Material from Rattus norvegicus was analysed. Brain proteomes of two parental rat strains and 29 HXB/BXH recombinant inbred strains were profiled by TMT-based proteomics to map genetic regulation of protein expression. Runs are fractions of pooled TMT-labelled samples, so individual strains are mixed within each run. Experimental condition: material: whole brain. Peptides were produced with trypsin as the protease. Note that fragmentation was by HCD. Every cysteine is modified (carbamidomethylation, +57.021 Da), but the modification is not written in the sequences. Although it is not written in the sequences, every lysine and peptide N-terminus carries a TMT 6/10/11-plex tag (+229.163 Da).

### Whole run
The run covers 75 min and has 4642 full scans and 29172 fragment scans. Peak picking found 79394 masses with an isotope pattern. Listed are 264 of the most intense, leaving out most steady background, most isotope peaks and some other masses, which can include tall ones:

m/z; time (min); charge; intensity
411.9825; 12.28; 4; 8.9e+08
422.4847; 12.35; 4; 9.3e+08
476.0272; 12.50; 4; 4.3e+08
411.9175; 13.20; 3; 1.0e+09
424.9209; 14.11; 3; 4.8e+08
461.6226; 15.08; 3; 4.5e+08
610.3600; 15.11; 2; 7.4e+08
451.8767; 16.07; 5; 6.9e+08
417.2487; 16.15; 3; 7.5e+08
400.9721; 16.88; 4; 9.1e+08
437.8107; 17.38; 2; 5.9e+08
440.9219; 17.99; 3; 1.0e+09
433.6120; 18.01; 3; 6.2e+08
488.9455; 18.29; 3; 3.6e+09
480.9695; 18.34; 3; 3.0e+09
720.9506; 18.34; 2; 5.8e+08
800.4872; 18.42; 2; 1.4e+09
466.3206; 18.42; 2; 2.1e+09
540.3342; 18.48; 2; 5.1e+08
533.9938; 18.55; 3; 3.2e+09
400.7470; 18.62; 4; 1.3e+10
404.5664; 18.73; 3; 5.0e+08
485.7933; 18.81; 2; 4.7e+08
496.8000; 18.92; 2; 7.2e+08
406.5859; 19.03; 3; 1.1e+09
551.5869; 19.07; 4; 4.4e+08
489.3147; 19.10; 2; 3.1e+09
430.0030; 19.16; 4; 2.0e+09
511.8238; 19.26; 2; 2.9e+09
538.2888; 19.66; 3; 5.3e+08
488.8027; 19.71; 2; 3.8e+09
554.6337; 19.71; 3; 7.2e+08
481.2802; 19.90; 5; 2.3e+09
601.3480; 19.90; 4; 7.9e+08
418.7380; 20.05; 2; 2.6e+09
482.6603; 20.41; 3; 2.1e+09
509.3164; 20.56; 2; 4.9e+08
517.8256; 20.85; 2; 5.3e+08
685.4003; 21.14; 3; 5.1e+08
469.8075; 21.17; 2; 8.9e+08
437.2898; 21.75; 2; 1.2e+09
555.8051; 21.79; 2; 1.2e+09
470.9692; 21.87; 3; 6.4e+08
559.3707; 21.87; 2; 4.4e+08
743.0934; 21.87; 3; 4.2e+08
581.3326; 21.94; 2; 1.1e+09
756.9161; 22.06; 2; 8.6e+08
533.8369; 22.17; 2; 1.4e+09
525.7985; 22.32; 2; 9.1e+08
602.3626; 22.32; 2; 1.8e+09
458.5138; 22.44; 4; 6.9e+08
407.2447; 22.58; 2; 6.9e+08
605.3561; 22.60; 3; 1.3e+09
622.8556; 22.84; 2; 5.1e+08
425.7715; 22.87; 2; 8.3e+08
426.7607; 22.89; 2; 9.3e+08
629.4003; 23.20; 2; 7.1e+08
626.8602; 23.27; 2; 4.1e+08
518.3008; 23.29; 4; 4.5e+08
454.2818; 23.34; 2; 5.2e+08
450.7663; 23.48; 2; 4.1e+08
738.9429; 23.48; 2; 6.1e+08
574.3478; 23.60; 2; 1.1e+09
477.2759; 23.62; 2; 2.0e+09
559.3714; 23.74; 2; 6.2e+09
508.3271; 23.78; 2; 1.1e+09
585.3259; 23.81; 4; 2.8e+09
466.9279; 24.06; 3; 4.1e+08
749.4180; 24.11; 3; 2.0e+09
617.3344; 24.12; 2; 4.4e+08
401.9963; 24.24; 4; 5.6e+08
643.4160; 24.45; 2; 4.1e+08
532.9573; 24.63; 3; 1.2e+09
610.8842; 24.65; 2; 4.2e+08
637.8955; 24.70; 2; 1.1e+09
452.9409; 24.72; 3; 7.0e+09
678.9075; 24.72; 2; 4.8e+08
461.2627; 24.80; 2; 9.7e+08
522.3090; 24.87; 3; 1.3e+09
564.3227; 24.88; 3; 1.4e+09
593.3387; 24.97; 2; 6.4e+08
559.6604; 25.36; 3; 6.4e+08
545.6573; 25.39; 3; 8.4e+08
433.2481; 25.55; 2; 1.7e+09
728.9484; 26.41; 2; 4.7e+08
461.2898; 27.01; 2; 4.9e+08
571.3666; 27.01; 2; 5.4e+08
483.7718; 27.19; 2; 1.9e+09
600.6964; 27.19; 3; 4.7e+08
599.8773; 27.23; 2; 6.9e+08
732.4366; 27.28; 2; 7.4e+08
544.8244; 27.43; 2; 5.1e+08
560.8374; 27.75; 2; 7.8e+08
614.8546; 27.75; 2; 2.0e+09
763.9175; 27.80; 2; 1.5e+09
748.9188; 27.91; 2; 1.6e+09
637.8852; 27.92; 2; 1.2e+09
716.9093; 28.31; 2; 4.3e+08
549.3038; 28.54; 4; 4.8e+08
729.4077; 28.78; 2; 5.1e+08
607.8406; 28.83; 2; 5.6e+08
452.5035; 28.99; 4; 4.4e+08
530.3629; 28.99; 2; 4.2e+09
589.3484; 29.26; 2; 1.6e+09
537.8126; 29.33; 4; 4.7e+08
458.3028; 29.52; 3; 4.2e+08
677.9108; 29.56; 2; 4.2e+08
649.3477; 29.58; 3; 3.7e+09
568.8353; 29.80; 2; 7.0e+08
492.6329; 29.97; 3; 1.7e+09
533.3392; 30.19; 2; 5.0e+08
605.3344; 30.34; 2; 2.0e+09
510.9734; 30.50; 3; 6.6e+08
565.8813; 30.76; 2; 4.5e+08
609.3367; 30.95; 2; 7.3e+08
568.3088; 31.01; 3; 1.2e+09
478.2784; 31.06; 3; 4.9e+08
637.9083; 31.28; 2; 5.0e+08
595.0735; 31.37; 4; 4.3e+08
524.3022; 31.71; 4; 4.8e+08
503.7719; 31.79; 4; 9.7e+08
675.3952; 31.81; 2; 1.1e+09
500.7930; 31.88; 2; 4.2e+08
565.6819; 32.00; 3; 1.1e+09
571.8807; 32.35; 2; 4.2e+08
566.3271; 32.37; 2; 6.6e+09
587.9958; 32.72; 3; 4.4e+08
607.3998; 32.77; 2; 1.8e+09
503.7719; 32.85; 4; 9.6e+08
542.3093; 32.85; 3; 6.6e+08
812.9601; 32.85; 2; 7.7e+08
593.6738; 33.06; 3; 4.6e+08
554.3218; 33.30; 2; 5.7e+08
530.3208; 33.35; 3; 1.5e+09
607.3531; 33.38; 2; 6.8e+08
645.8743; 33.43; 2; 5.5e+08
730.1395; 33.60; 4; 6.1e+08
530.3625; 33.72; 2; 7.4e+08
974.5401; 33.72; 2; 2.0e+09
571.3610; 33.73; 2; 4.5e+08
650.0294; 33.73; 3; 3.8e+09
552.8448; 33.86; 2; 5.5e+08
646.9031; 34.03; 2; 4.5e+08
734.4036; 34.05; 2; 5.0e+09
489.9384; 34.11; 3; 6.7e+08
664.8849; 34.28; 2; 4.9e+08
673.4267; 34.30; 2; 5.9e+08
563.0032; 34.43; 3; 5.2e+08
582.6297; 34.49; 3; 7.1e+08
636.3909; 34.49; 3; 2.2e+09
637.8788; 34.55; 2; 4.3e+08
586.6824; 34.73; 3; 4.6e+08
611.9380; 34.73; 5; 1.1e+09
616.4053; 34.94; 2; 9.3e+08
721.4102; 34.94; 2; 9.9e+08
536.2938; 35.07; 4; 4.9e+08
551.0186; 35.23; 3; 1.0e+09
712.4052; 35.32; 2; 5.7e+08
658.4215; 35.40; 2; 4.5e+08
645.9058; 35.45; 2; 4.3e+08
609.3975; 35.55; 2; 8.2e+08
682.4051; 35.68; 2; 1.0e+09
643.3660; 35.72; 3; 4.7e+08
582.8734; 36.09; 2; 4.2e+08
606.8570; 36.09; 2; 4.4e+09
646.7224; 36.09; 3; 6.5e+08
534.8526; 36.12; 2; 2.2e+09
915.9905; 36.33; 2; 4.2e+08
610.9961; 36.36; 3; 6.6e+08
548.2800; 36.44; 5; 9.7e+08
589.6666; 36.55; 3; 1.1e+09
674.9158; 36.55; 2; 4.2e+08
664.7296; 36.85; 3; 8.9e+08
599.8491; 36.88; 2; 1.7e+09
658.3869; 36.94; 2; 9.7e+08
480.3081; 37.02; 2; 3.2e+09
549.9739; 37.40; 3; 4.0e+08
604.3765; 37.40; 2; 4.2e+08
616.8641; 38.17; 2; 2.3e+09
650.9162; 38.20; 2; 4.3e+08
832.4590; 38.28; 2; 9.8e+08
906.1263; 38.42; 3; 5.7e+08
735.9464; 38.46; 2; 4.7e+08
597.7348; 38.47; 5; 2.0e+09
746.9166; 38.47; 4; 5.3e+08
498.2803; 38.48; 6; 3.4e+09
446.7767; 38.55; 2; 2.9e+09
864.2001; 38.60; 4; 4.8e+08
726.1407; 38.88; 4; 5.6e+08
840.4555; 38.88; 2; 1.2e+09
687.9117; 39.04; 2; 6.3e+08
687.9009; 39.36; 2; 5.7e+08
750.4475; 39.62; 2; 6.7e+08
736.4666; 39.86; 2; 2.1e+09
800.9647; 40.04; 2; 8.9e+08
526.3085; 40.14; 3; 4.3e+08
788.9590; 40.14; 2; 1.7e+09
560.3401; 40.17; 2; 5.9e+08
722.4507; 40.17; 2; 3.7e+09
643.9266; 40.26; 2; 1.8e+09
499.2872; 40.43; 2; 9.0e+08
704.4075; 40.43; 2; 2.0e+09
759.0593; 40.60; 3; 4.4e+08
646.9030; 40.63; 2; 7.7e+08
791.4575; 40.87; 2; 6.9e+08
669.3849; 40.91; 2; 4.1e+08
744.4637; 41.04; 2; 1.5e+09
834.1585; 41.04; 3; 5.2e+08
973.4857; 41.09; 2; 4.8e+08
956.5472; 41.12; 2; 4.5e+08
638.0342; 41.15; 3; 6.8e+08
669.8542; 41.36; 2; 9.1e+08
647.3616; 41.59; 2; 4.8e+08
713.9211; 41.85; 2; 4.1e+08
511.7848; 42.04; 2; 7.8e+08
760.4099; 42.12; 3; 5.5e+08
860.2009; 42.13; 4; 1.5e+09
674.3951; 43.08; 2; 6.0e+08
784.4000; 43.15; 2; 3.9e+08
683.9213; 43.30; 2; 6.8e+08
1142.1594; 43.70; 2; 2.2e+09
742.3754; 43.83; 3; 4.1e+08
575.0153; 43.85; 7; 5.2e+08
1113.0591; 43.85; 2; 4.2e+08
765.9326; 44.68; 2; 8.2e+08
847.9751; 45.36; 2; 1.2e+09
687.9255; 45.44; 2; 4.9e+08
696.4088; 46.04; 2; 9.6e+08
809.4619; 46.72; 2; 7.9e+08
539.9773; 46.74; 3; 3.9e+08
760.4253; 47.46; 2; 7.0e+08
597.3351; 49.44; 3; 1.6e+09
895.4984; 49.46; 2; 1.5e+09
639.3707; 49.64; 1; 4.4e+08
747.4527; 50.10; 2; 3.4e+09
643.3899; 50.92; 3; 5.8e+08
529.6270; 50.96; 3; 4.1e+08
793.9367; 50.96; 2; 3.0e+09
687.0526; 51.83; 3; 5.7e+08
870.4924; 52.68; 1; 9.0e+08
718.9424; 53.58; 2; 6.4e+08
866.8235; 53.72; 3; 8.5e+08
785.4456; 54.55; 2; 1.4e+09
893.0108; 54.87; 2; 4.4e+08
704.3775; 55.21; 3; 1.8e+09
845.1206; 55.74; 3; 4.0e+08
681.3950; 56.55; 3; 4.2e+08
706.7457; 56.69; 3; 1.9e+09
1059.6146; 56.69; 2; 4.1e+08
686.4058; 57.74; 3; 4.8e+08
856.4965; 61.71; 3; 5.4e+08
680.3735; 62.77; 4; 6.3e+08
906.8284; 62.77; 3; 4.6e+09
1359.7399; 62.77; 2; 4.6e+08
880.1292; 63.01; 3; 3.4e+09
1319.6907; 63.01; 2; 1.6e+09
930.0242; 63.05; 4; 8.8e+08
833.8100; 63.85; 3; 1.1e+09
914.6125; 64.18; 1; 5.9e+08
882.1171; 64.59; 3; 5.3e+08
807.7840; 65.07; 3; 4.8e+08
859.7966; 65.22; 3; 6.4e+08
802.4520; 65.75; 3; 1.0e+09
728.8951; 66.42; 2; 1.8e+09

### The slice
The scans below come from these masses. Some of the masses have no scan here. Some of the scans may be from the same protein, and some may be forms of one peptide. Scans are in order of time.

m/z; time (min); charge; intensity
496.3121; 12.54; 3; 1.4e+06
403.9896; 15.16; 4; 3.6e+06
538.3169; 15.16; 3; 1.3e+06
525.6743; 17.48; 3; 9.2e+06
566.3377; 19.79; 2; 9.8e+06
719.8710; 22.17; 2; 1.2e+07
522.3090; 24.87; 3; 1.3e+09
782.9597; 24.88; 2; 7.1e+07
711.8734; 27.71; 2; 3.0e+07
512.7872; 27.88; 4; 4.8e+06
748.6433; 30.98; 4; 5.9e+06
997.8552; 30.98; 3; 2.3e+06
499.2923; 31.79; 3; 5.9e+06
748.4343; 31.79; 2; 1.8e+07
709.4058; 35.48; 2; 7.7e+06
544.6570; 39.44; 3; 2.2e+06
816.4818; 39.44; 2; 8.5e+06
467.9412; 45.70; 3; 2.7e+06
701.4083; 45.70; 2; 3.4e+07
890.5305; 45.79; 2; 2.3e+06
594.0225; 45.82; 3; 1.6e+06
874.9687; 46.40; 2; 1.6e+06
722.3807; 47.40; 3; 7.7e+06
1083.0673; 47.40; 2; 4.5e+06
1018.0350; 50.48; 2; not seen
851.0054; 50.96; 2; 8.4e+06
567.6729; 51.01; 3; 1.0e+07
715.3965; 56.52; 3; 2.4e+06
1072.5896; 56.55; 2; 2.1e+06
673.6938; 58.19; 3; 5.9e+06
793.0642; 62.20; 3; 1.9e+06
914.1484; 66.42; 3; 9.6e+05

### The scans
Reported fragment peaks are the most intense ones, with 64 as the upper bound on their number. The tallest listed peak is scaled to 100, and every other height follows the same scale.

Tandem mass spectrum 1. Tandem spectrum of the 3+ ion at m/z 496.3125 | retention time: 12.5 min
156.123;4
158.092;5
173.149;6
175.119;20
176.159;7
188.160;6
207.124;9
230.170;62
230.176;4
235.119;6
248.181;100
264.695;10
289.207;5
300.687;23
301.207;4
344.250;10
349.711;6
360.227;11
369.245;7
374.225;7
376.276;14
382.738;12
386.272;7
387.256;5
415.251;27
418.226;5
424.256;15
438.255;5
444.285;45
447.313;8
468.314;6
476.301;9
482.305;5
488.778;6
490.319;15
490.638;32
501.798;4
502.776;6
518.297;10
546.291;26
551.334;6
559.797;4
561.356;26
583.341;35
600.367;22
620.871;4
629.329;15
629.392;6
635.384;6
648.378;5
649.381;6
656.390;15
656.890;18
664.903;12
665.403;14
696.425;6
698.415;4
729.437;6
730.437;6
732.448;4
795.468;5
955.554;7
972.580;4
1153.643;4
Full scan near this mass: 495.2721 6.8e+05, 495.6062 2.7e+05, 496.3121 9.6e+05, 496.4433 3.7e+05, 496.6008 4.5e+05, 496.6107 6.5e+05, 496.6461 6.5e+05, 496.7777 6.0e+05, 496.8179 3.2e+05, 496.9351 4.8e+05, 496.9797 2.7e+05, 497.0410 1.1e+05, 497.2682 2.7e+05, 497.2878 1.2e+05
Fragment assignments: 158.092 is y1-NH3+ | 175.119 is y1+ | 230.170 is cleaved tag | 300.687 is b3++ | 386.272 is b1+ | 444.285 is y5++ | 468.314 is b2-NH3+ | 490.638 is p-NH3+++ | 501.798 is y6++ | 551.334 is y7++ | 583.341 is b3-NH3+ | 600.367 is b3+ | 629.392 is y3-NH3+ | 696.425 is b4-NH3+ | 955.554 is b6+
Best hit: RVDIQNKR, 99%

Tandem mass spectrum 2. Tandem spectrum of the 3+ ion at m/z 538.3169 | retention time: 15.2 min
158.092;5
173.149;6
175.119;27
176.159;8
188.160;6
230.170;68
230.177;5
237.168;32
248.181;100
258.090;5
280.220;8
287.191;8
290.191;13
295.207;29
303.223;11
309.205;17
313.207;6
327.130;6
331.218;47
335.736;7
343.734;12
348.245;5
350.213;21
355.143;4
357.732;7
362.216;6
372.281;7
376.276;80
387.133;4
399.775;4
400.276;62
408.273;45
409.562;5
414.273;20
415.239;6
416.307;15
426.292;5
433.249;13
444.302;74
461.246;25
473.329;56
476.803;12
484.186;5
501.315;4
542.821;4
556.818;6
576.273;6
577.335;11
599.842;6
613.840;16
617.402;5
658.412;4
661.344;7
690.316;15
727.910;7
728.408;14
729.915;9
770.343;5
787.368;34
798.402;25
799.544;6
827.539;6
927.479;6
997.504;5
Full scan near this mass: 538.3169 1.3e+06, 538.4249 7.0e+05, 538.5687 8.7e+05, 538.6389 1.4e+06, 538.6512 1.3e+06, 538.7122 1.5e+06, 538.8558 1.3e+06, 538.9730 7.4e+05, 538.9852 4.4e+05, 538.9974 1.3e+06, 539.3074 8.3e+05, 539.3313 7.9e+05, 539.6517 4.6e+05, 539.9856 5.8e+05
Fragment assignments: 158.092 is y1-NH3+ | 175.119 is y1+ | 230.170 is cleaved tag | 408.273 is b3++ | 476.803 is b4++ | 501.315 is y4+ | 556.818 is b5++ | 613.840 is b6++ | 661.344 is y5+ | 798.402 is y6+
Best hit: KLDHCNIVR, 90%

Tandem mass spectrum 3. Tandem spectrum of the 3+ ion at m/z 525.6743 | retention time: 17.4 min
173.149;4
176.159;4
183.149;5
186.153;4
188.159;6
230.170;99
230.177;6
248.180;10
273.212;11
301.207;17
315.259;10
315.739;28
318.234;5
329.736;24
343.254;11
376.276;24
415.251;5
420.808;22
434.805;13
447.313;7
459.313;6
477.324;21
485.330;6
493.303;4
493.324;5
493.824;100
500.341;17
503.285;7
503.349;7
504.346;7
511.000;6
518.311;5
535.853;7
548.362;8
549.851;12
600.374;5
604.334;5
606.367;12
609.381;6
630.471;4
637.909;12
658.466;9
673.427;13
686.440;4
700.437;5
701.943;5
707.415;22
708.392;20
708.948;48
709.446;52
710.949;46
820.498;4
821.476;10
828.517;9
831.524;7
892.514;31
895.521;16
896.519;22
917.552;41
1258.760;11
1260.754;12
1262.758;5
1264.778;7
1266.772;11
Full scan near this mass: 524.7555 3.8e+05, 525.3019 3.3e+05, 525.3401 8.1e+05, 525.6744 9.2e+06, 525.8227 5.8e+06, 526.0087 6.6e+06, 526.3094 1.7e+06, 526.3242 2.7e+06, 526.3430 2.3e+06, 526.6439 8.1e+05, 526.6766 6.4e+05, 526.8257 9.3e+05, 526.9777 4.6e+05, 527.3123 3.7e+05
Fragment assignments: 230.170 is cleaved tag | 273.212 is a1+ | 301.207 is b1+ | 329.736 is b2++ | 376.276 is y1+ | 434.805 is b4++ | 459.313 is y2-H2O+ | 477.324 is y2+ | 485.330 is b5++ | 549.851 is b6++ | 600.374 is b7++ | 606.367 is y3+ | 630.471 is a2+ | 637.909 is y7++ | 658.466 is b2+ | 707.415 is y4+ | 820.498 is y5+ | 917.552 is y6+
Best hit: AKPITETK, 99%

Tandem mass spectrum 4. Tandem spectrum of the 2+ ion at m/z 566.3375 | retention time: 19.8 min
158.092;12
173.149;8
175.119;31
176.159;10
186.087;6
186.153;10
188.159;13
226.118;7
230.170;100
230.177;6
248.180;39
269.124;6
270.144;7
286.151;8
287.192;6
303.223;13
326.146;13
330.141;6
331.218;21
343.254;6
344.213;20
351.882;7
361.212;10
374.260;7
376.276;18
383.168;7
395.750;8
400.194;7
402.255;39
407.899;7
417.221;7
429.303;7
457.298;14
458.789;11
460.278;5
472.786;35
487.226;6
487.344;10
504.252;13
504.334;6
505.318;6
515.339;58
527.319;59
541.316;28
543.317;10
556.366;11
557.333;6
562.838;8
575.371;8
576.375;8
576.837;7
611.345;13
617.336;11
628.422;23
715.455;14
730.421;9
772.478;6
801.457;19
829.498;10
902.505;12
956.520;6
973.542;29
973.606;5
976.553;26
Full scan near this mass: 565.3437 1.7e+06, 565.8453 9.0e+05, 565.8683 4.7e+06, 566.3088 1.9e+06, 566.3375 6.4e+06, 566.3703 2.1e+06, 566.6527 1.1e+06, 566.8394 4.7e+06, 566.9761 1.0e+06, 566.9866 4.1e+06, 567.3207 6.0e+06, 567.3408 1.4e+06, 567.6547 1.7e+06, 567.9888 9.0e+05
Fragment assignments: 158.092 is y1-NH3+ | 175.119 is y1+ | 230.170 is cleaved tag | 286.151 is y2-NH3+ | 303.223 is a1+ | 330.141 is internal SGGQ | 331.218 is b1+ | 374.260 is a2+ | 400.194 is y4-NH3+ | 402.255 is b2+ | 417.221 is y4+ | 487.226 is y5-NH3+ | 487.344 is a3+ | 504.252 is y5+ | 515.339 is b3+ | 557.333 is p-H2O++ | 617.336 is y6+ | 628.422 is b4+ | 715.455 is b5+ | 730.421 is y7+ | 772.478 is b6+ | 801.457 is y8+ | 829.498 is b7+
Best hit: TALLSGGQR, 99%

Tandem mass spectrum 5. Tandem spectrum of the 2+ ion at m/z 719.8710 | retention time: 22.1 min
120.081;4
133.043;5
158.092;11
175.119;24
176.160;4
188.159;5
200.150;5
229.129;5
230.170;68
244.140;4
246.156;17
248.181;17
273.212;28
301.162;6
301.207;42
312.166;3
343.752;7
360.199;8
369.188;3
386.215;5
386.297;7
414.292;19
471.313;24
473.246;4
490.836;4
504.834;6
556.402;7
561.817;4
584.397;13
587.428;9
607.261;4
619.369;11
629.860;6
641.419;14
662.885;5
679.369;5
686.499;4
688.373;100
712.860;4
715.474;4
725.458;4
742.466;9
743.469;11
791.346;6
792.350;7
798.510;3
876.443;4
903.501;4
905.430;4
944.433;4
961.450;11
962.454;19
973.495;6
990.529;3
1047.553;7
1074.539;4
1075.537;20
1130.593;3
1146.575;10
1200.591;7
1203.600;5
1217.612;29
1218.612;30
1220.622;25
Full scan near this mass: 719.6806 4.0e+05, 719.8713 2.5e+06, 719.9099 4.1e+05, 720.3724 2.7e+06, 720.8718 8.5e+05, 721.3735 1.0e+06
Fragment assignments: 133.043 is imm(C(cam)) | 158.092 is y1-NH3+ | 175.119 is y1+ | 229.129 is y2-NH3+ | 230.170 is cleaved tag | 246.156 is y2+ | 273.212 is a1+ | 301.207 is b1+ | 386.215 is y4-CH4SO+ | 386.297 is a2+ | 414.292 is b2+ | 471.313 is b3+ | 473.246 is y5-CH4SO+ | 556.402 is a4+ | 584.397 is b4+ | 641.419 is b5+ | 742.466 is b6+ | 791.346 is y8-CH4SO+ | 961.450 is y10-CH4SO+ | 1074.539 is y11-CH4SO+
Best hit: ALGLGTCSGM(ox)AR, 99%

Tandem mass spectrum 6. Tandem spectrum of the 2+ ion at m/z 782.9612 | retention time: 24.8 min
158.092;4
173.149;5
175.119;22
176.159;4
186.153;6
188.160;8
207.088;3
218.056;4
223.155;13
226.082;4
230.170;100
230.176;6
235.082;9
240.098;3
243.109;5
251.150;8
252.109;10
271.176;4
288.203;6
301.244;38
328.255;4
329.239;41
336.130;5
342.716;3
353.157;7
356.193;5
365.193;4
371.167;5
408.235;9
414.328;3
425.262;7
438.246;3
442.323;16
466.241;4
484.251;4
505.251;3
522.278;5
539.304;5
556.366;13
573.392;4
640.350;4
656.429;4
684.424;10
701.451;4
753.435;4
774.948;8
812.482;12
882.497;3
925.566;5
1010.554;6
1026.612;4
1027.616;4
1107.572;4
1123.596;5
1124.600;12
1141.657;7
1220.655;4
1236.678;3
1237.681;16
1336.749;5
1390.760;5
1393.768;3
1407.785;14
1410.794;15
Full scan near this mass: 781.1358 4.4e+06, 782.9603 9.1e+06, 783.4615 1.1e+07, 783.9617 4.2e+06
Fragment assignments: 158.092 is y1-NH3+ | 175.119 is y1+ | 230.170 is cleaved tag | 271.176 is y2-NH3+ | 288.203 is y2+ | 301.244 is a1+ | 329.239 is b1+ | 353.157 is internal TNH | 356.193 is internal LNQ | 365.193 is internal NHI | 371.167 is internal NQQ | 408.235 is y3-NH3+ | 414.328 is a2+ | 425.262 is y3+ | 442.323 is b2+ | 466.241 is internal LTNH | 484.251 is internal LNQQ | 522.278 is y4-NH3+ | 539.304 is y4+ | 556.366 is b3+ | 640.350 is y5+ | 656.429 is a4+ | 684.424 is b4+ | 753.435 is y6+ | 812.482 is b5+ | 925.566 is b6+ | 1026.612 is b7+ | 1027.616 is b7+ isotope | 1123.596 is y9+ | 1236.678 is y10+
Best hit: VLNQQLTNHIR, 99%

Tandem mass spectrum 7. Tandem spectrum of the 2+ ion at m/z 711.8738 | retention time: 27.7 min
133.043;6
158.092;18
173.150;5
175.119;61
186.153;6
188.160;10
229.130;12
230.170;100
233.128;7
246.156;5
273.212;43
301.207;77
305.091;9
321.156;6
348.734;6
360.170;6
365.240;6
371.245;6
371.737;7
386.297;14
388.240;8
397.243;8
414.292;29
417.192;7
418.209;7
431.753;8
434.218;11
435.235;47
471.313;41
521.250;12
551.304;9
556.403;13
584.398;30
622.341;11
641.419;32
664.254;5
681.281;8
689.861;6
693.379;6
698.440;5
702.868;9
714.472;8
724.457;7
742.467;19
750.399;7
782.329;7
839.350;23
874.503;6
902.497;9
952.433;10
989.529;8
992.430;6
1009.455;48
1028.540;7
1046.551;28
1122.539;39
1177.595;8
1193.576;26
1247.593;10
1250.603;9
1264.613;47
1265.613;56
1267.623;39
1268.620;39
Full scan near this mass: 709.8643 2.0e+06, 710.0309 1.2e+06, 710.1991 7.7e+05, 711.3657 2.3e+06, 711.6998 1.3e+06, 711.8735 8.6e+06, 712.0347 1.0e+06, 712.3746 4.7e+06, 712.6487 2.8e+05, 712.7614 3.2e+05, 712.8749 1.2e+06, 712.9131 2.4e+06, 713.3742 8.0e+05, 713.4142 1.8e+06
Compared with scan 5, the neutral mass is about 15.99 Da lighter. The peaks in common include that scan's b1+, b2+, b3+, b4+, b5+, b6+, y1+ and y2+.
Fragment assignments: 133.043 is imm(C(cam)) | 158.092 is y1-NH3+ | 175.119 is y1+ | 229.130 is y2-NH3+ | 230.170 is cleaved tag | 246.156 is y2+ | 273.212 is a1+ | 301.207 is b1+ | 305.091 is internal CSG | 360.170 is y3-NH3+ | 386.297 is a2+ | 414.292 is b2+ | 417.192 is y4-NH3+ | 434.218 is y4+ | 471.313 is b3+ | 521.250 is y5+ | 556.403 is a4+ | 584.398 is b4+ | 641.419 is b5+ | 664.254 is y6-NH3+ | 681.281 is y6+ | 702.868 is p-H2O++ | 714.472 is a6+ | 724.457 is b6-H2O+ | 742.467 is b6+ | 782.329 is y7+ | 839.350 is y8+ | 874.503 is a7+ | 902.497 is b7+ | 952.433 is y9+ | 989.529 is b8+ | 992.430 is y10-NH3+ | 1009.455 is y10+ | 1028.540 is b9-H2O+ | 1046.551 is b9+ | 1122.539 is y11+ | 1177.595 is b10+
Best hit: ALGLGTCSGMAR, 99%

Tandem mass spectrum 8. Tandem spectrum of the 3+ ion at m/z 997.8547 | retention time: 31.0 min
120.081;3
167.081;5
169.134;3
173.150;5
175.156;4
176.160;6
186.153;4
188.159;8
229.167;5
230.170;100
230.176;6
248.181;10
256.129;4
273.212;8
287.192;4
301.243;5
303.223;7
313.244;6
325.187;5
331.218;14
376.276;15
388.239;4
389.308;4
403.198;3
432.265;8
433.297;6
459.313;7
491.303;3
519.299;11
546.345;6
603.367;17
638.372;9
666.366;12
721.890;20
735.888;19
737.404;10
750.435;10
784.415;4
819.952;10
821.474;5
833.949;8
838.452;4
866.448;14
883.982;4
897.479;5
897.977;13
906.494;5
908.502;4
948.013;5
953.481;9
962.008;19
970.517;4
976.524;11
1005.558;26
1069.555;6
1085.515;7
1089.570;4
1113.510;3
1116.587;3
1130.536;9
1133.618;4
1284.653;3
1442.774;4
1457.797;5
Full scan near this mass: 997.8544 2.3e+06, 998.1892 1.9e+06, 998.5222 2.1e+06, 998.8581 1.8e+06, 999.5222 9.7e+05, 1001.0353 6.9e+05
Fragment assignments: 120.081 is imm(F) | 230.170 is cleaved tag | 256.129 is internal PSA | 303.223 is a1+ | 325.187 is internal PVQ | 331.218 is b1+ | 376.276 is y1+ | 403.198 is internal PSAF | 432.265 is b2+ | 459.313 is y2-CH4SO+ | 491.303 is a3+ | 519.299 is b3+ | 546.345 is y3-CH4SO+ | 603.367 is y4-CH4SO+ | 638.372 is a4+ | 666.366 is b4+ | 735.888 is b9++ | 737.404 is b5+ | 750.435 is y5-CH4SO+ | 784.415 is b10++ | 821.474 is y6-CH4SO+ | 833.949 is b11++ | 838.452 is a6+ | 866.448 is b6+ | 897.977 is b12++ | 908.502 is y7-CH4SO+ | 953.481 is b7+ | 962.008 is b13++ | 976.524 is p-CH4SO+++ | 1005.558 is y8-CH4SO+ | 1069.555 is y8+ | 1085.515 is a8+ | 1089.570 is b16++ | 1113.510 is b8+ | 1133.618 is y9-CH4SO+ | 1457.797 is y12-CH4SO+
Best hit: TTSFAESCKPVQQPSAFGSM(ox)K, 99%

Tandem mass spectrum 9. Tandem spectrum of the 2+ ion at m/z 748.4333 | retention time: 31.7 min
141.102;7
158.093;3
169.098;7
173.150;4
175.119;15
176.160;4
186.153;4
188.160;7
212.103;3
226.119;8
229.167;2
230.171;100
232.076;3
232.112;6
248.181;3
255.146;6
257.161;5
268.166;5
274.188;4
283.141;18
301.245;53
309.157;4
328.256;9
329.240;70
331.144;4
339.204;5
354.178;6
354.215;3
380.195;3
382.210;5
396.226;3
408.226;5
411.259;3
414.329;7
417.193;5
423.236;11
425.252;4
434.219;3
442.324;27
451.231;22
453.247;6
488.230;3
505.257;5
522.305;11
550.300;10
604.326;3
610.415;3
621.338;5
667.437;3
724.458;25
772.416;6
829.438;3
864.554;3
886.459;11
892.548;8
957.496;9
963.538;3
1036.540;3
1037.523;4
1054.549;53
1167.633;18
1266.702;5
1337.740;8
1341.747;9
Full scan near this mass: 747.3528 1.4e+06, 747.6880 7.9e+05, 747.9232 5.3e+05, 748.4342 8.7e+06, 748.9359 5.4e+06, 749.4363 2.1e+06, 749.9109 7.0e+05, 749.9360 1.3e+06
Fragment assignments: 141.102 is internal PA-CO | 158.093 is y1-NH3+ | 169.098 is internal PA | 175.119 is y1+ | 212.103 is internal GGP | 226.119 is internal PAG | 230.171 is cleaved tag | 232.076 is internal AC | 257.161 is y2-NH3+ | 268.166 is internal PAV | 274.188 is y2+ | 283.141 is internal PAGG | 301.245 is a1+ | 329.240 is b1+ | 331.144 is internal VAC | 339.204 is internal LPAG | 380.195 is internal PAGGP | 414.329 is a2+ | 417.193 is y3-NH3+ | 434.219 is y3+ | 442.324 is b2+ | 451.231 is internal PAGGPA | 488.230 is y4-NH3+ | 505.257 is y4+ | 604.326 is y5+ | 610.415 is b4+ | 667.437 is b5+ | 724.458 is b6+ | 772.416 is y7+ | 829.438 is y8+ | 864.554 is a8+ | 886.459 is y9+ | 892.548 is b8+ | 957.496 is y10+ | 1037.523 is y11-NH3+ | 1054.549 is y11+ | 1167.633 is y12+
Best hit: VLPAGGPAVACVR, 99%

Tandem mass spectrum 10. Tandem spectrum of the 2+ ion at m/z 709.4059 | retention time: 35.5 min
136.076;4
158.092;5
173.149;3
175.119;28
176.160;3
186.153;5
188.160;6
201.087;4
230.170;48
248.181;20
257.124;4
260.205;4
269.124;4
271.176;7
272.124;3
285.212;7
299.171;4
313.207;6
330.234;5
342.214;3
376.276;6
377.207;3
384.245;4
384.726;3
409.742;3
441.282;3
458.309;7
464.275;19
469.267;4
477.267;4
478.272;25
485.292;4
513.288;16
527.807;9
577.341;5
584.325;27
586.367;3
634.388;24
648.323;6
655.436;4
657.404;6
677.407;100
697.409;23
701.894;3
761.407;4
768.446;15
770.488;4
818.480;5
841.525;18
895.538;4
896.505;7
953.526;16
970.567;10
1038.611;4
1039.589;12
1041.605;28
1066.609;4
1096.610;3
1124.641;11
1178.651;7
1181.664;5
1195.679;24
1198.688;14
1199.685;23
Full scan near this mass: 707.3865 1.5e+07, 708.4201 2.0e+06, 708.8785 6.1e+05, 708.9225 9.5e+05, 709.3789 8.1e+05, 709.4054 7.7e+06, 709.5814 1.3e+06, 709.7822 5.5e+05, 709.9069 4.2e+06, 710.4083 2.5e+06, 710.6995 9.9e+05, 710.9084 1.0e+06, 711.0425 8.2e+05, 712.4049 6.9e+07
Fragment assignments: 158.092 is y1-NH3+ | 175.119 is y1+ | 230.170 is cleaved tag | 257.124 is internal AQG | 271.176 is y2-NH3+ | 272.124 is internal AEA | 299.171 is internal QGL | 377.207 is b1+ | 384.245 is b2-CH4SO+ | 441.282 is y4-NH3+ | 458.309 is y4+ | 513.288 is b3-CH4SO+ | 584.325 is b4-CH4SO+ | 586.367 is y5+ | 648.323 is b4+ | 657.404 is y6+ | 677.407 is p-CH4SO++ | 697.409 is b5-CH4SO+ | 761.407 is b5+ | 768.446 is b6-CH4SO+ | 770.488 is y7+ | 841.525 is y8+ | 896.505 is b7-CH4SO+ | 953.526 is b8-CH4SO+ | 970.567 is y9+ | 1041.605 is y10+ | 1066.609 is b9-CH4SO+
Best hit: M(ox)AEAIAQGLIR, 99%

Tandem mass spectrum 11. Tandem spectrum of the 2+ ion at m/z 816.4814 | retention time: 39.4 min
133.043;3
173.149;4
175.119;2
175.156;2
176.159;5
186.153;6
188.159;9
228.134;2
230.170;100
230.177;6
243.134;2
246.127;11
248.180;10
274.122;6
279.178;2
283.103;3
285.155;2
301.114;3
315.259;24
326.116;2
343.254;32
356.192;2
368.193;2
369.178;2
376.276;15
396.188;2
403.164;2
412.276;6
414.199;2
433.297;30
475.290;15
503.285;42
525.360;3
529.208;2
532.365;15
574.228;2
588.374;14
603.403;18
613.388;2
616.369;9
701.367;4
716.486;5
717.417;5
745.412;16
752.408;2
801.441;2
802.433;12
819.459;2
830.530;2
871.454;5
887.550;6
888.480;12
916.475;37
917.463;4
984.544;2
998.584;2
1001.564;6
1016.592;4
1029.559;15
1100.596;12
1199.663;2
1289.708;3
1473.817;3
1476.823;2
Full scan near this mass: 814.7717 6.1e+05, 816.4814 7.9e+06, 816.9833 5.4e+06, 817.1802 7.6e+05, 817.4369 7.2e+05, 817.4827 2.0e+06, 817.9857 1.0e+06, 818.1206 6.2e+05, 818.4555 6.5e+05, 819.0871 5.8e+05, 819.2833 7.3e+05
Fragment assignments: 133.043 is imm(C(cam)) | 228.134 is internal NI | 230.170 is cleaved tag | 243.134 is internal IE | 246.127 is internal CI-CO | 274.122 is internal CI | 283.103 is internal EGN-H2O | 285.155 is internal GNI | 301.114 is internal EGN | 315.259 is a1+ | 343.254 is b1+ | 356.192 is internal GNIA | 376.276 is y1+ | 403.164 is internal CIE | 414.199 is internal IEGN | 433.297 is y2+ | 475.290 is a2+ | 503.285 is b2+ | 532.365 is y3+ | 588.374 is a3+ | 603.403 is y4+ | 616.369 is b3+ | 716.486 is y5+ | 717.417 is a4+ | 745.412 is b4+ | 802.433 is b5+ | 830.530 is y6+ | 887.550 is y7+ | 888.480 is a6+ | 916.475 is b6+ | 998.584 is y8-H2O+ | 1001.564 is a7+ | 1016.592 is y8+ | 1029.559 is b7+ | 1100.596 is b8+ | 1199.663 is b9+ | 1289.708 is y10+
Best hit: LCIEGNIAVGK, 99%

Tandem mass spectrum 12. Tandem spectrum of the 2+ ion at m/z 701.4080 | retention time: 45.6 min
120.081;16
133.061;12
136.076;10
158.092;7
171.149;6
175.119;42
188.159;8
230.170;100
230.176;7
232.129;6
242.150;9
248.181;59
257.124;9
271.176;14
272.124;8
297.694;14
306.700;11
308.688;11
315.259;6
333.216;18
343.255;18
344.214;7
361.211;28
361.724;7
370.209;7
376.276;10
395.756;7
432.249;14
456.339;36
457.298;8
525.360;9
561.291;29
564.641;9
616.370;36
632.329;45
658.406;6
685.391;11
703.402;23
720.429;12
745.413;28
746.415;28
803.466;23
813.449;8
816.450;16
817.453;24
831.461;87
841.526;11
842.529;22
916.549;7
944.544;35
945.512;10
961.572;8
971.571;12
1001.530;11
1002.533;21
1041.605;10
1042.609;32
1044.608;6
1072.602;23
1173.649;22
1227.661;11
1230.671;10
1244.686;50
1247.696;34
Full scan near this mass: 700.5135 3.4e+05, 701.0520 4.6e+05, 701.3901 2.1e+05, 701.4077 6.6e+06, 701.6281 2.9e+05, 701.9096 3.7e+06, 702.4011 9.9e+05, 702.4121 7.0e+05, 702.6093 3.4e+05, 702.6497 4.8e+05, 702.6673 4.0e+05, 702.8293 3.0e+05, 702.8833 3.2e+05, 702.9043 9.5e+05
Compared with scan 10, the neutral mass is about 16.00 Da lighter. The peaks in common include that scan's y1+, y8+ and y10+. Shifted by that mass: that scan's b1+ to 361.211, b4+ to 632.329, b5+ to 745.413.
Fragment assignments: 158.092 is y1-NH3+ | 175.119 is y1+ | 230.170 is cleaved tag | 257.124 is internal AQG | 271.176 is y2-NH3+ | 272.124 is internal AEA | 333.216 is a1+ | 361.211 is b1+ | 370.209 is internal IAQG | 432.249 is b2+ | 561.291 is b3+ | 632.329 is b4+ | 745.413 is b5+ | 816.450 is b6+ | 841.526 is y8+ | 1001.530 is b8+ | 1041.605 is y10+
Best hit: MAEAIAQGLIR, 99%

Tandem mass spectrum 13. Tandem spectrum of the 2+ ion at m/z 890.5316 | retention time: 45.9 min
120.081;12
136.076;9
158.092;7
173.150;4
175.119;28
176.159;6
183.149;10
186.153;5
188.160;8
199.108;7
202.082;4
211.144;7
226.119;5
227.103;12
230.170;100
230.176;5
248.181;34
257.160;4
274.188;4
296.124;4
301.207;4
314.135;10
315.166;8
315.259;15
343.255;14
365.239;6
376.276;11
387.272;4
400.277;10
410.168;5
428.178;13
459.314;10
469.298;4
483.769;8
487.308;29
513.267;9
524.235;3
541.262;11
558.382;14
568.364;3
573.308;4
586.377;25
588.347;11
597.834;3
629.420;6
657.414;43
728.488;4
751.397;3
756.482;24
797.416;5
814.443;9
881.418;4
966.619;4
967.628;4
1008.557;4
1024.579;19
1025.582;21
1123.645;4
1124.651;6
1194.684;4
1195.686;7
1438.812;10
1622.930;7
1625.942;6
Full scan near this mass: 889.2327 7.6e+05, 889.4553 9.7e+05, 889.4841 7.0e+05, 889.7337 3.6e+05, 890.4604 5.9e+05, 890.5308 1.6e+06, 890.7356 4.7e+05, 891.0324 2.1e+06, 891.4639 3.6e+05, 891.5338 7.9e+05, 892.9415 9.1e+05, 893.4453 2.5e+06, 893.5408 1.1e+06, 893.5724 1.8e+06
Fragment assignments: 158.092 is y1-NH3+ | 175.119 is y1+ | 230.170 is cleaved tag | 257.160 is y2-NH3+ | 274.188 is y2+ | 296.124 is internal PES-H2O | 314.135 is internal PES | 315.166 is internal SNI | 315.259 is a1+ | 343.255 is b1+ | 387.272 is y3+ | 400.277 is b2+ | 428.178 is internal PESN | 459.314 is a3+ | 469.298 is b3-H2O+ | 487.308 is b3+ | 541.262 is internal PESNI | 558.382 is a4+ | 568.364 is b4-H2O+ | 586.377 is b4+ | 588.347 is y5+ | 629.420 is a5+ | 657.414 is b5+ | 728.488 is a6+ | 756.482 is b6+ | 797.416 is y7-NH3+ | 814.443 is y7+ | 966.619 is b8+ | 967.628 is b8+ isotope | 1024.579 is y9+ | 1025.582 is y9+ isotope | 1123.645 is y10+ | 1194.684 is y11+
Best hit: LGSVAVPLPESNIVR, 99%

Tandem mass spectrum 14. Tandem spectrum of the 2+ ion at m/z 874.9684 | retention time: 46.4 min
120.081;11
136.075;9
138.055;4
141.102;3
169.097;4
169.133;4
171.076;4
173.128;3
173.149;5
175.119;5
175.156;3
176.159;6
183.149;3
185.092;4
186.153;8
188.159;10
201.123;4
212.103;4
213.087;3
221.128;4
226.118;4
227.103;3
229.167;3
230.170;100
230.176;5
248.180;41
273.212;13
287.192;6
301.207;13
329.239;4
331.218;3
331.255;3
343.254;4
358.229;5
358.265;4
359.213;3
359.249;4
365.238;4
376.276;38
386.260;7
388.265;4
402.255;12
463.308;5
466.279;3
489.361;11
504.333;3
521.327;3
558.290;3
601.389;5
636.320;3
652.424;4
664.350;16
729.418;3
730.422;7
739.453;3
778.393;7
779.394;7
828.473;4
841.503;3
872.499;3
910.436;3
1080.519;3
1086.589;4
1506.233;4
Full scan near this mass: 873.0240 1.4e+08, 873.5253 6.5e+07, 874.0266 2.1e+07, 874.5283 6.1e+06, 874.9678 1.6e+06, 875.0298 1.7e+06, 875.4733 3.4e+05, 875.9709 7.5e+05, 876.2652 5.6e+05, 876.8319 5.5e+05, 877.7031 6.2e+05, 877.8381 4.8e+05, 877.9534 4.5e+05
Fragment assignments: 120.081 is imm(F) | 136.075 is imm(Y) | 230.170 is cleaved tag | 273.212 is a1+ | 301.207 is b1+ | 358.265 is y1-H2O+ | 359.249 is y1-NH3+ | 376.276 is y1+ | 402.255 is b2+ | 489.361 is y2+ | 521.327 is a3+ | 652.424 is y3+ | 664.350 is b4+ | 739.453 is y4+ | 778.393 is b5+
Best hit: ATFDNMTSYLK, 99%

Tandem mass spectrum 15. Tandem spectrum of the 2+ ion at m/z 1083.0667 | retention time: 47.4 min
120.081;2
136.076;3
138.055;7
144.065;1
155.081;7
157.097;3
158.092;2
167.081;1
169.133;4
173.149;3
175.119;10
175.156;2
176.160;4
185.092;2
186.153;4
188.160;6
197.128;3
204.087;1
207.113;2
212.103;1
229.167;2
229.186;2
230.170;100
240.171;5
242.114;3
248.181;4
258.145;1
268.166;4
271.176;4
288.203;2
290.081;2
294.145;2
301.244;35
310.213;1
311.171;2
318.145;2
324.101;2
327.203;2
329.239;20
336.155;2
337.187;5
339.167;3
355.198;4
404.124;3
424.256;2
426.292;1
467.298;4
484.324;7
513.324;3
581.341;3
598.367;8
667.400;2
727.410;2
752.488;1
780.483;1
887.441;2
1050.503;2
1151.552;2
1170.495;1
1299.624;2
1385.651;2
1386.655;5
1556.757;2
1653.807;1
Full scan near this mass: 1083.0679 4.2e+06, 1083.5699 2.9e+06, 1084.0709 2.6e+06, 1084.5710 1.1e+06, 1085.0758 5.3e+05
Fragment assignments: 120.081 is imm(F) | 136.076 is imm(Y) | 158.092 is y1-NH3+ | 175.119 is y1+ | 230.170 is cleaved tag | 242.114 is internal SPG | 258.145 is internal GIS | 268.166 is internal PGI | 271.176 is y2-NH3+ | 288.203 is y2+ | 301.244 is a1+ | 310.213 is internal PVL | 311.171 is internal NPV | 318.145 is internal SFT-H2O | 329.239 is b1+ | 336.155 is internal SFT | 339.167 is internal PSPG | 355.198 is internal SPGI | 404.124 is internal CEN | 424.256 is internal NPVL | 426.292 is b2+ | 467.298 is y4-NH3+ | 484.324 is y4+ | 513.324 is b3+ | 581.341 is y5-NH3+ | 598.367 is y5+ | 667.400 is b5+ | 727.410 is y6+ | 752.488 is a6+ | 780.483 is b6+ | 887.441 is y7+ | 1050.503 is y8+ | 1151.552 is y9+ | 1385.651 is y11+
Best hit: VPSPGISFTYCENPVLR, 99%

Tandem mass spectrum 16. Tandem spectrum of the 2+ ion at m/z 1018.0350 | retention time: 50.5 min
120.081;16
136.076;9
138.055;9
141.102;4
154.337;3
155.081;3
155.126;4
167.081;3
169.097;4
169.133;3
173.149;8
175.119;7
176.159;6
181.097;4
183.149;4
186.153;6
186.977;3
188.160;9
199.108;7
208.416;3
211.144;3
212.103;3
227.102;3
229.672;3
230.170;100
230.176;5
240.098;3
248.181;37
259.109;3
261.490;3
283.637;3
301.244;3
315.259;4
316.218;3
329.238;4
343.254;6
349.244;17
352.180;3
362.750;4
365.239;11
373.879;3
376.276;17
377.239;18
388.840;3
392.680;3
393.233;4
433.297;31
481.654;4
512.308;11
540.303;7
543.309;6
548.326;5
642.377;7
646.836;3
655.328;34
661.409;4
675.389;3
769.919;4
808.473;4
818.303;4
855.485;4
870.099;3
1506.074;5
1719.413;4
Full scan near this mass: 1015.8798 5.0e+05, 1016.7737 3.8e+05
Fragment assignments: 120.081 is imm(F) | 136.076 is imm(Y) | 230.170 is cleaved tag | 349.244 is a1+ | 376.276 is y1+ | 377.239 is b1+ | 433.297 is y2+ | 512.308 is a2+ | 540.303 is b2+ | 548.326 is y3+ | 655.328 is b3+ | 661.409 is y4+ | 808.473 is y5+
Best hit: FYDPM(ox)AGTVFLDGK, 99%

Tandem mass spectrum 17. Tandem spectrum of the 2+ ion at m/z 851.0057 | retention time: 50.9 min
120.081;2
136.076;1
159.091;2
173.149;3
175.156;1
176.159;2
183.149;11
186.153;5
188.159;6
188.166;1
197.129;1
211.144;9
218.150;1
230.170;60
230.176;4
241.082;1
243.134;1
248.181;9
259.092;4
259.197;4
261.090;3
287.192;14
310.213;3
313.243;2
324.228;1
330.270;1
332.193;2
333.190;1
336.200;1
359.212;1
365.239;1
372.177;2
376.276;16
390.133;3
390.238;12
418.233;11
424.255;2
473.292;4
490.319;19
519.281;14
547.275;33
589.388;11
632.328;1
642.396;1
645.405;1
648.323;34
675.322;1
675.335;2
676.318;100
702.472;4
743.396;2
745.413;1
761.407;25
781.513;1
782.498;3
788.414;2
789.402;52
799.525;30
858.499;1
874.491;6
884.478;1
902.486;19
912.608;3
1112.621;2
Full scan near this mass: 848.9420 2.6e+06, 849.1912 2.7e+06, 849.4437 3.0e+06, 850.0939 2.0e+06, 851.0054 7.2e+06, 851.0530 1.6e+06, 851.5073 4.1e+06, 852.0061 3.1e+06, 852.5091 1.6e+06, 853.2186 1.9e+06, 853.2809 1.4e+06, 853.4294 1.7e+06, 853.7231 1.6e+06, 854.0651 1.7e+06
Fragment assignments: 183.149 is internal IP-CO | 211.144 is internal IP | 230.170 is cleaved tag | 241.082 is internal EE-H2O | 243.134 is internal EL | 259.092 is internal EE | 259.197 is a1+ | 261.090 is internal ME | 287.192 is b1+ | 310.213 is internal PLV | 324.228 is internal LIP | 372.177 is internal EEL | 376.276 is y1+ | 390.133 is internal MEE | 390.238 is a2+ | 418.233 is b2+ | 424.255 is internal PLVN | 473.292 is y2-NH3+ | 490.319 is y2+ | 519.281 is a3+ | 547.275 is b3+ | 589.388 is y3+ | 642.396 is y9++ | 648.323 is a4+ | 676.318 is b4+ | 702.472 is y4+ | 761.407 is a5+ | 782.498 is y5-NH3+ | 789.402 is b5+ | 799.525 is y5+ | 874.491 is a6+ | 884.478 is b6-H2O+ | 902.486 is b6+ | 912.608 is y6+ | 1112.621 is b8+
Best hit: GMEELIPLVNK, 99%

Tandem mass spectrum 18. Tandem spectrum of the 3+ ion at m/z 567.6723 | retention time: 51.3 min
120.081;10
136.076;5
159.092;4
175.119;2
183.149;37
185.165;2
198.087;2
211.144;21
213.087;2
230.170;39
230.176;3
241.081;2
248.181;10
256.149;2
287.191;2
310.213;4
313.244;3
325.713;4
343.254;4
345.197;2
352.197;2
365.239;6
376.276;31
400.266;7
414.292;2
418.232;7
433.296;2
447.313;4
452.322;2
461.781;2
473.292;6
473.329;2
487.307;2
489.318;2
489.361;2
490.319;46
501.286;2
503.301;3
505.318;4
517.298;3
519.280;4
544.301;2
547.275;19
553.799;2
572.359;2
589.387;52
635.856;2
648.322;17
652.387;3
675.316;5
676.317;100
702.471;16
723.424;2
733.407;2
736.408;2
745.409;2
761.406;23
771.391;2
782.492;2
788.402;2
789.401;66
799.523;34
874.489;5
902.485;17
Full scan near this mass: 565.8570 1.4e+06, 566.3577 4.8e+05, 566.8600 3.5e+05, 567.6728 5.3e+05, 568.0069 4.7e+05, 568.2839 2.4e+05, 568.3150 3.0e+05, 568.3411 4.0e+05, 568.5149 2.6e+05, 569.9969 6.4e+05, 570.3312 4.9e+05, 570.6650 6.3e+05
The same neutral mass as scan 17, at another charge and at about the same time. Shared peaks include scan 17's b4+, b5+, b6+, y1+, y2+, y3+, y4+ and y5+.
Fragment assignments: 183.149 is internal IP-CO | 211.144 is internal IP | 230.170 is cleaved tag | 287.191 is b1+ | 310.213 is internal PLV | 376.276 is y1+ | 400.266 is y5++ | 418.232 is b2+ | 473.292 is y2-NH3+ | 490.319 is y2+ | 519.280 is a3+ | 547.275 is b3+ | 572.359 is y3-NH3+ | 589.387 is y3+ | 648.322 is a4+ | 676.317 is b4+ | 702.471 is y4+ | 761.406 is a5+ | 771.391 is b5-H2O+ | 782.492 is y5-NH3+ | 789.401 is b5+ | 799.523 is y5+ | 874.489 is a6+ | 902.485 is b6+
Best hit: GMEELIPLVNK, 99%

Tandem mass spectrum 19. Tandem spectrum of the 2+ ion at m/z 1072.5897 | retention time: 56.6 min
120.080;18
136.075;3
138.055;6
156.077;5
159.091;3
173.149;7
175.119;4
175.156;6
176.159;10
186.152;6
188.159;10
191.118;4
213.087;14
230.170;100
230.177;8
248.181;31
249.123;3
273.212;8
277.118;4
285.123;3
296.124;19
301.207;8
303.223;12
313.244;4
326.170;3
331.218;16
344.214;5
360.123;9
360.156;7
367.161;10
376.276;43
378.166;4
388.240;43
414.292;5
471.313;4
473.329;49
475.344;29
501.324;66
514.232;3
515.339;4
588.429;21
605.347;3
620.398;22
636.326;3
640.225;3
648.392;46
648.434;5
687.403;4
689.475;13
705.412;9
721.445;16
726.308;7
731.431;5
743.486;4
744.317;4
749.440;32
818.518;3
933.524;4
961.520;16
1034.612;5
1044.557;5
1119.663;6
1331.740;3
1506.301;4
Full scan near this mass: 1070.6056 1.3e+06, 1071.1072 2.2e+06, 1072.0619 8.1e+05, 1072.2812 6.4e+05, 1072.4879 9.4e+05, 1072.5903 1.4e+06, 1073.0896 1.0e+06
Fragment assignments: 120.080 is imm(F) | 213.087 is internal PD | 230.170 is cleaved tag | 249.123 is internal FT | 277.118 is internal FE | 303.223 is a1+ | 331.218 is b1+ | 360.123 is internal PDM(ox) | 360.156 is internal FET-H2O | 376.276 is y1+ | 378.166 is internal FET | 388.240 is b2+ | 473.329 is a3+ | 475.344 is y2+ | 501.324 is b3+ | 588.429 is y3+ | 620.398 is a4+ | 648.392 is b4+ | 689.475 is y4+ | 721.445 is a5+ | 731.431 is b5-H2O+ | 749.440 is b5+ | 818.518 is y5+ | 933.524 is a7+ | 961.520 is b7+ | 1044.557 is b8-CH4SO+ | 1119.663 is y8-CH4SO+ | 1331.740 is y10-CH4SO+
Best hit: TGLFTPDM(ox)AFETIVK, 99%

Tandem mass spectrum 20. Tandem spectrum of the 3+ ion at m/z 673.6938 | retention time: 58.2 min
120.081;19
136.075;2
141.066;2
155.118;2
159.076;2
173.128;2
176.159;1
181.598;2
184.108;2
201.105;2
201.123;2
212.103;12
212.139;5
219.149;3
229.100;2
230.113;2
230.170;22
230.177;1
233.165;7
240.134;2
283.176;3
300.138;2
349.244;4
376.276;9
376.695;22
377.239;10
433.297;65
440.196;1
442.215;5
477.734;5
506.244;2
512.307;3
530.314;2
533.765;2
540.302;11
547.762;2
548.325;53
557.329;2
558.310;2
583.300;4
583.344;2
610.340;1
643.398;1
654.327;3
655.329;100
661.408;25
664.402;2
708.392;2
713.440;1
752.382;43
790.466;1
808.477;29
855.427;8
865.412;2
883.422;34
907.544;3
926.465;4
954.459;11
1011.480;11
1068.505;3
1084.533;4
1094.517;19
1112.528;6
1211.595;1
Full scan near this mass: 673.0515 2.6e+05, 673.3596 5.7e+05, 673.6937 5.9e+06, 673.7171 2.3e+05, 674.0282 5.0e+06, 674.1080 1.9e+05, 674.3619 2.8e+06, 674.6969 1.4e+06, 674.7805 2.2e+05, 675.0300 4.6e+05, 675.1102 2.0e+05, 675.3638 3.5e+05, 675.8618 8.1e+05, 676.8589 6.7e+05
Compared with scan 16, this peptide measures about 16.00 Da lighter. The peaks in common include scan 16's b1+, b2+, b3+, y1+, y2+, y3+, y4+ and y5+.
Fragment assignments: 120.081 is imm(F) | 136.075 is imm(Y) | 141.066 is internal GT-H2O | 159.076 is internal GT | 173.128 is internal TV-CO | 201.105 is internal PM-CO | 201.123 is internal TV | 212.103 is internal AGT-H2O | 229.100 is internal PM | 230.113 is internal AGT | 230.170 is cleaved tag | 300.138 is internal PMA | 349.244 is a1+ | 376.276 is y1+ | 377.239 is b1+ | 433.297 is y2+ | 512.307 is a2+ | 530.314 is y3-H2O+ | 540.302 is b2+ | 548.325 is y3+ | 643.398 is y4-H2O+ | 655.329 is b3+ | 661.408 is y4+ | 752.382 is b4+ | 790.466 is y5-H2O+ | 808.477 is y5+ | 855.427 is a5+ | 865.412 is b5-H2O+ | 883.422 is b5+ | 907.544 is y6+ | 926.465 is a6+ | 954.459 is b6+ | 1011.480 is b7+ | 1084.533 is a8+ | 1094.517 is b8-H2O+ | 1112.528 is b8+ | 1211.595 is b9+
Best hit: FYDPMAGTVFLDGK, 99%

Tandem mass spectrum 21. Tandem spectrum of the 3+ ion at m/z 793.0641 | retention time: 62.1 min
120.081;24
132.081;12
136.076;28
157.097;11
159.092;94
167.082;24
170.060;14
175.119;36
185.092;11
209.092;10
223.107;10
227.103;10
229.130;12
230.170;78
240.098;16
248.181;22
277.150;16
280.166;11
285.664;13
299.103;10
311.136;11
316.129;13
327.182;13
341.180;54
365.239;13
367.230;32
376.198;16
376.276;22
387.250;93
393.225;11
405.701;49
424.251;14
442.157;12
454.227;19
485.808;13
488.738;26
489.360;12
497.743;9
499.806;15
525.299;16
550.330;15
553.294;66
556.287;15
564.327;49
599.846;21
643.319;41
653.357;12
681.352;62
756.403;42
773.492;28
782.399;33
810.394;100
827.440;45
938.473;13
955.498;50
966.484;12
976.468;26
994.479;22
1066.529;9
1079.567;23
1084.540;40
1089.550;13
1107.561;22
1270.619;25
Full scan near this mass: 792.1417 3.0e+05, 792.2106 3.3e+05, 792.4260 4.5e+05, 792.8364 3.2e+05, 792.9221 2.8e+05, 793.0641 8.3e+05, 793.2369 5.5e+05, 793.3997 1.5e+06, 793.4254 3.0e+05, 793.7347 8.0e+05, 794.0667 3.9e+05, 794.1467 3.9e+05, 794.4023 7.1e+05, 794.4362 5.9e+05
Fragment assignments: 120.081 is imm(F) | 136.076 is imm(Y) | 157.097 is internal PS-CO | 159.092 is imm(W) | 167.082 is internal PS-H2O | 175.119 is y1+ | 185.092 is internal PS | 209.092 is internal EP-H2O | 227.103 is internal EP | 229.130 is y2-NH3+ | 230.170 is cleaved tag | 277.150 is b3++ | 316.129 is internal WE | 341.180 is b4++ | 367.230 is b1+ | 376.198 is y3-NH3+ | 393.225 is y3+ | 405.701 is b5++ | 424.251 is b2+ | 454.227 is b6++ | 488.738 is b7-H2O++ | 497.743 is b7++ | 525.299 is a3+ | 553.294 is b3+ | 556.287 is y4+ | 643.319 is y5+ | 653.357 is a4+ | 681.352 is b4+ | 756.403 is y6+ | 782.399 is a5+ | 810.394 is b5+ | 827.440 is y7+ | 938.473 is y8-NH3+ | 955.498 is y8+ | 966.484 is a7+ | 976.468 is b7-H2O+ | 994.479 is b7+ | 1079.567 is a8+ | 1084.540 is y9+ | 1089.550 is b8-H2O+ | 1107.561 is b8+ | 1270.619 is y10+
Best hit: HGEQEPSLWEQALSYFAR, 99%

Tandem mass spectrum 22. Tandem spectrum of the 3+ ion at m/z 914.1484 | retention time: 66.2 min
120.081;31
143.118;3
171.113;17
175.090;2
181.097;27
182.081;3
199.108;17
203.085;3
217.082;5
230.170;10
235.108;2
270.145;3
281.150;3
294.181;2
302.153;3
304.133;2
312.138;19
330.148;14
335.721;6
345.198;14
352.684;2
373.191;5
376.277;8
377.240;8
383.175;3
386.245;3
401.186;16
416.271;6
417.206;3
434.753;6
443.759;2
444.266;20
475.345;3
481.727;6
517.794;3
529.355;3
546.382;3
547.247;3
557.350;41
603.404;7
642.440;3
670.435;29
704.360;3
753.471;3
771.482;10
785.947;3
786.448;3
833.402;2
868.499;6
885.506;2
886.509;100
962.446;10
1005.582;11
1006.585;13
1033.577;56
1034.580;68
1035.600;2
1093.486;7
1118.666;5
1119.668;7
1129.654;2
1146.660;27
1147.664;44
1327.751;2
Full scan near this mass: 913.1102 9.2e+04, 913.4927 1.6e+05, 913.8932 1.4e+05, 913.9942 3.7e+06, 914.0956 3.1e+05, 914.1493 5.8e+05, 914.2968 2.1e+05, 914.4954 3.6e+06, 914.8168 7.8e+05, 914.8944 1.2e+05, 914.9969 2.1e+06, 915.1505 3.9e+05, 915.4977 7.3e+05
Fragment assignments: 120.081 is imm(F) | 230.170 is cleaved tag | 376.277 is y1+ | 475.345 is y2+ | 529.355 is y3-NH3+ | 546.382 is y3+ | 603.404 is y4+ | 704.360 is b4+ | 833.402 is b5+ | 962.446 is b6+ | 1035.600 is y8+ | 1093.486 is b7+
Best hit: NM(ox)NVEEMLASEVLGDFLGAVK, 90%

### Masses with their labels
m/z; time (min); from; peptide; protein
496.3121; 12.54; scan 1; RVDIQNKR; Pura
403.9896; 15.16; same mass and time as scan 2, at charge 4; KLDHCNIVR; Gsk3b (or a close relative)
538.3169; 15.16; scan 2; KLDHCNIVR; Gsk3b (or a close relative)
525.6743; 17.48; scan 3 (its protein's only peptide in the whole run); AKPITETK; Map4 (rests on one peptide)
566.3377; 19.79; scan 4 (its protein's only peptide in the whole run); TALLSGGQR; Abcg4 (rests on one peptide)
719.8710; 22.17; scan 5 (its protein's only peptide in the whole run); ALGLGTCSGM(ox)AR; Svop (rests on one peptide)
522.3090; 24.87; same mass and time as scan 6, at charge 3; VLNQQLTNHIR; Dnm1 (or a close relative)
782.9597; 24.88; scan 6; VLNQQLTNHIR; Dnm1 (or a close relative)
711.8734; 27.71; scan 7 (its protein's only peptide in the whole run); ALGLGTCSGMAR; Svop (rests on one peptide)
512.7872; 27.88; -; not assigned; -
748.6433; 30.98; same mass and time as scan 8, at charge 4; TTSFAESCKPVQQPSAFGSM(ox)K; Gsk3b
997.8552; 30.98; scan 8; TTSFAESCKPVQQPSAFGSM(ox)K; Gsk3b
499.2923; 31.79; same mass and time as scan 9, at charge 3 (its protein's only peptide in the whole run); VLPAGGPAVACVR; Inhca (rests on one peptide)
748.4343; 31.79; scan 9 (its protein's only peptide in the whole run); VLPAGGPAVACVR; Inhca (rests on one peptide)
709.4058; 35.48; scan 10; M(ox)AEAIAQGLIR; Pycr3
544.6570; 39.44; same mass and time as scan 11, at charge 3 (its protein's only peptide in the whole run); LCIEGNIAVGK; Dguok (rests on one peptide)
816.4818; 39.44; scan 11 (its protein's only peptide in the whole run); LCIEGNIAVGK; Dguok (rests on one peptide)
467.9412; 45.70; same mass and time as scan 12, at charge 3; MAEAIAQGLIR; Pycr3
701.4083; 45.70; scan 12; MAEAIAQGLIR; Pycr3
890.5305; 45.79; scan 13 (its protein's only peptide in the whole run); LGSVAVPLPESNIVR; Gal (rests on one peptide)
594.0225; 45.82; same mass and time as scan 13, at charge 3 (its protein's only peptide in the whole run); LGSVAVPLPESNIVR; Gal (rests on one peptide)
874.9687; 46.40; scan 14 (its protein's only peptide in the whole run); ATFDNMTSYLK; Wdr4 (rests on one peptide)
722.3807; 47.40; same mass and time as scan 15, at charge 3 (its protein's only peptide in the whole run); VPSPGISFTYCENPVLR; Plxnb2 (rests on one peptide)
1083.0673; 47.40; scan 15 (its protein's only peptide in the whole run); VPSPGISFTYCENPVLR; Plxnb2 (rests on one peptide)
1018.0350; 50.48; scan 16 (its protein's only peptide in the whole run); FYDPM(ox)AGTVFLDGK; Abcb1a (rests on one peptide)
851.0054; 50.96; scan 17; GMEELIPLVNK; a variant or close relative of Dnm1
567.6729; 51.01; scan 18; GMEELIPLVNK; a variant or close relative of Dnm1
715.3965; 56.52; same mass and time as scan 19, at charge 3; TGLFTPDM(ox)AFETIVK; a variant or close relative of Dnm1
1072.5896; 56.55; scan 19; TGLFTPDM(ox)AFETIVK; a variant or close relative of Dnm1
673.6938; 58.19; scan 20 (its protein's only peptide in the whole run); FYDPMAGTVFLDGK; Abcb1a (rests on one peptide)
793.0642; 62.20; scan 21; HGEQEPSLWEQALSYFAR; Vps11
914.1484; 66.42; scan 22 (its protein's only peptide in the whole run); NM(ox)NVEEMLASEVLGDFLGAVK; Sgce (rests on one peptide)

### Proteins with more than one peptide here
- Scans 2 and 8: 2 peptides of Glycogen synthase kinase-3 beta (Gsk3b, P18266). These scans cover residues 7-27 and 103-111 of its 420 residues. 1 of the peptides could also come from a close relative.
- Scans 6, 17, 18 and 19: 3 peptides of Dynamin-1 (Dnm1, P21575) or of its close relatives.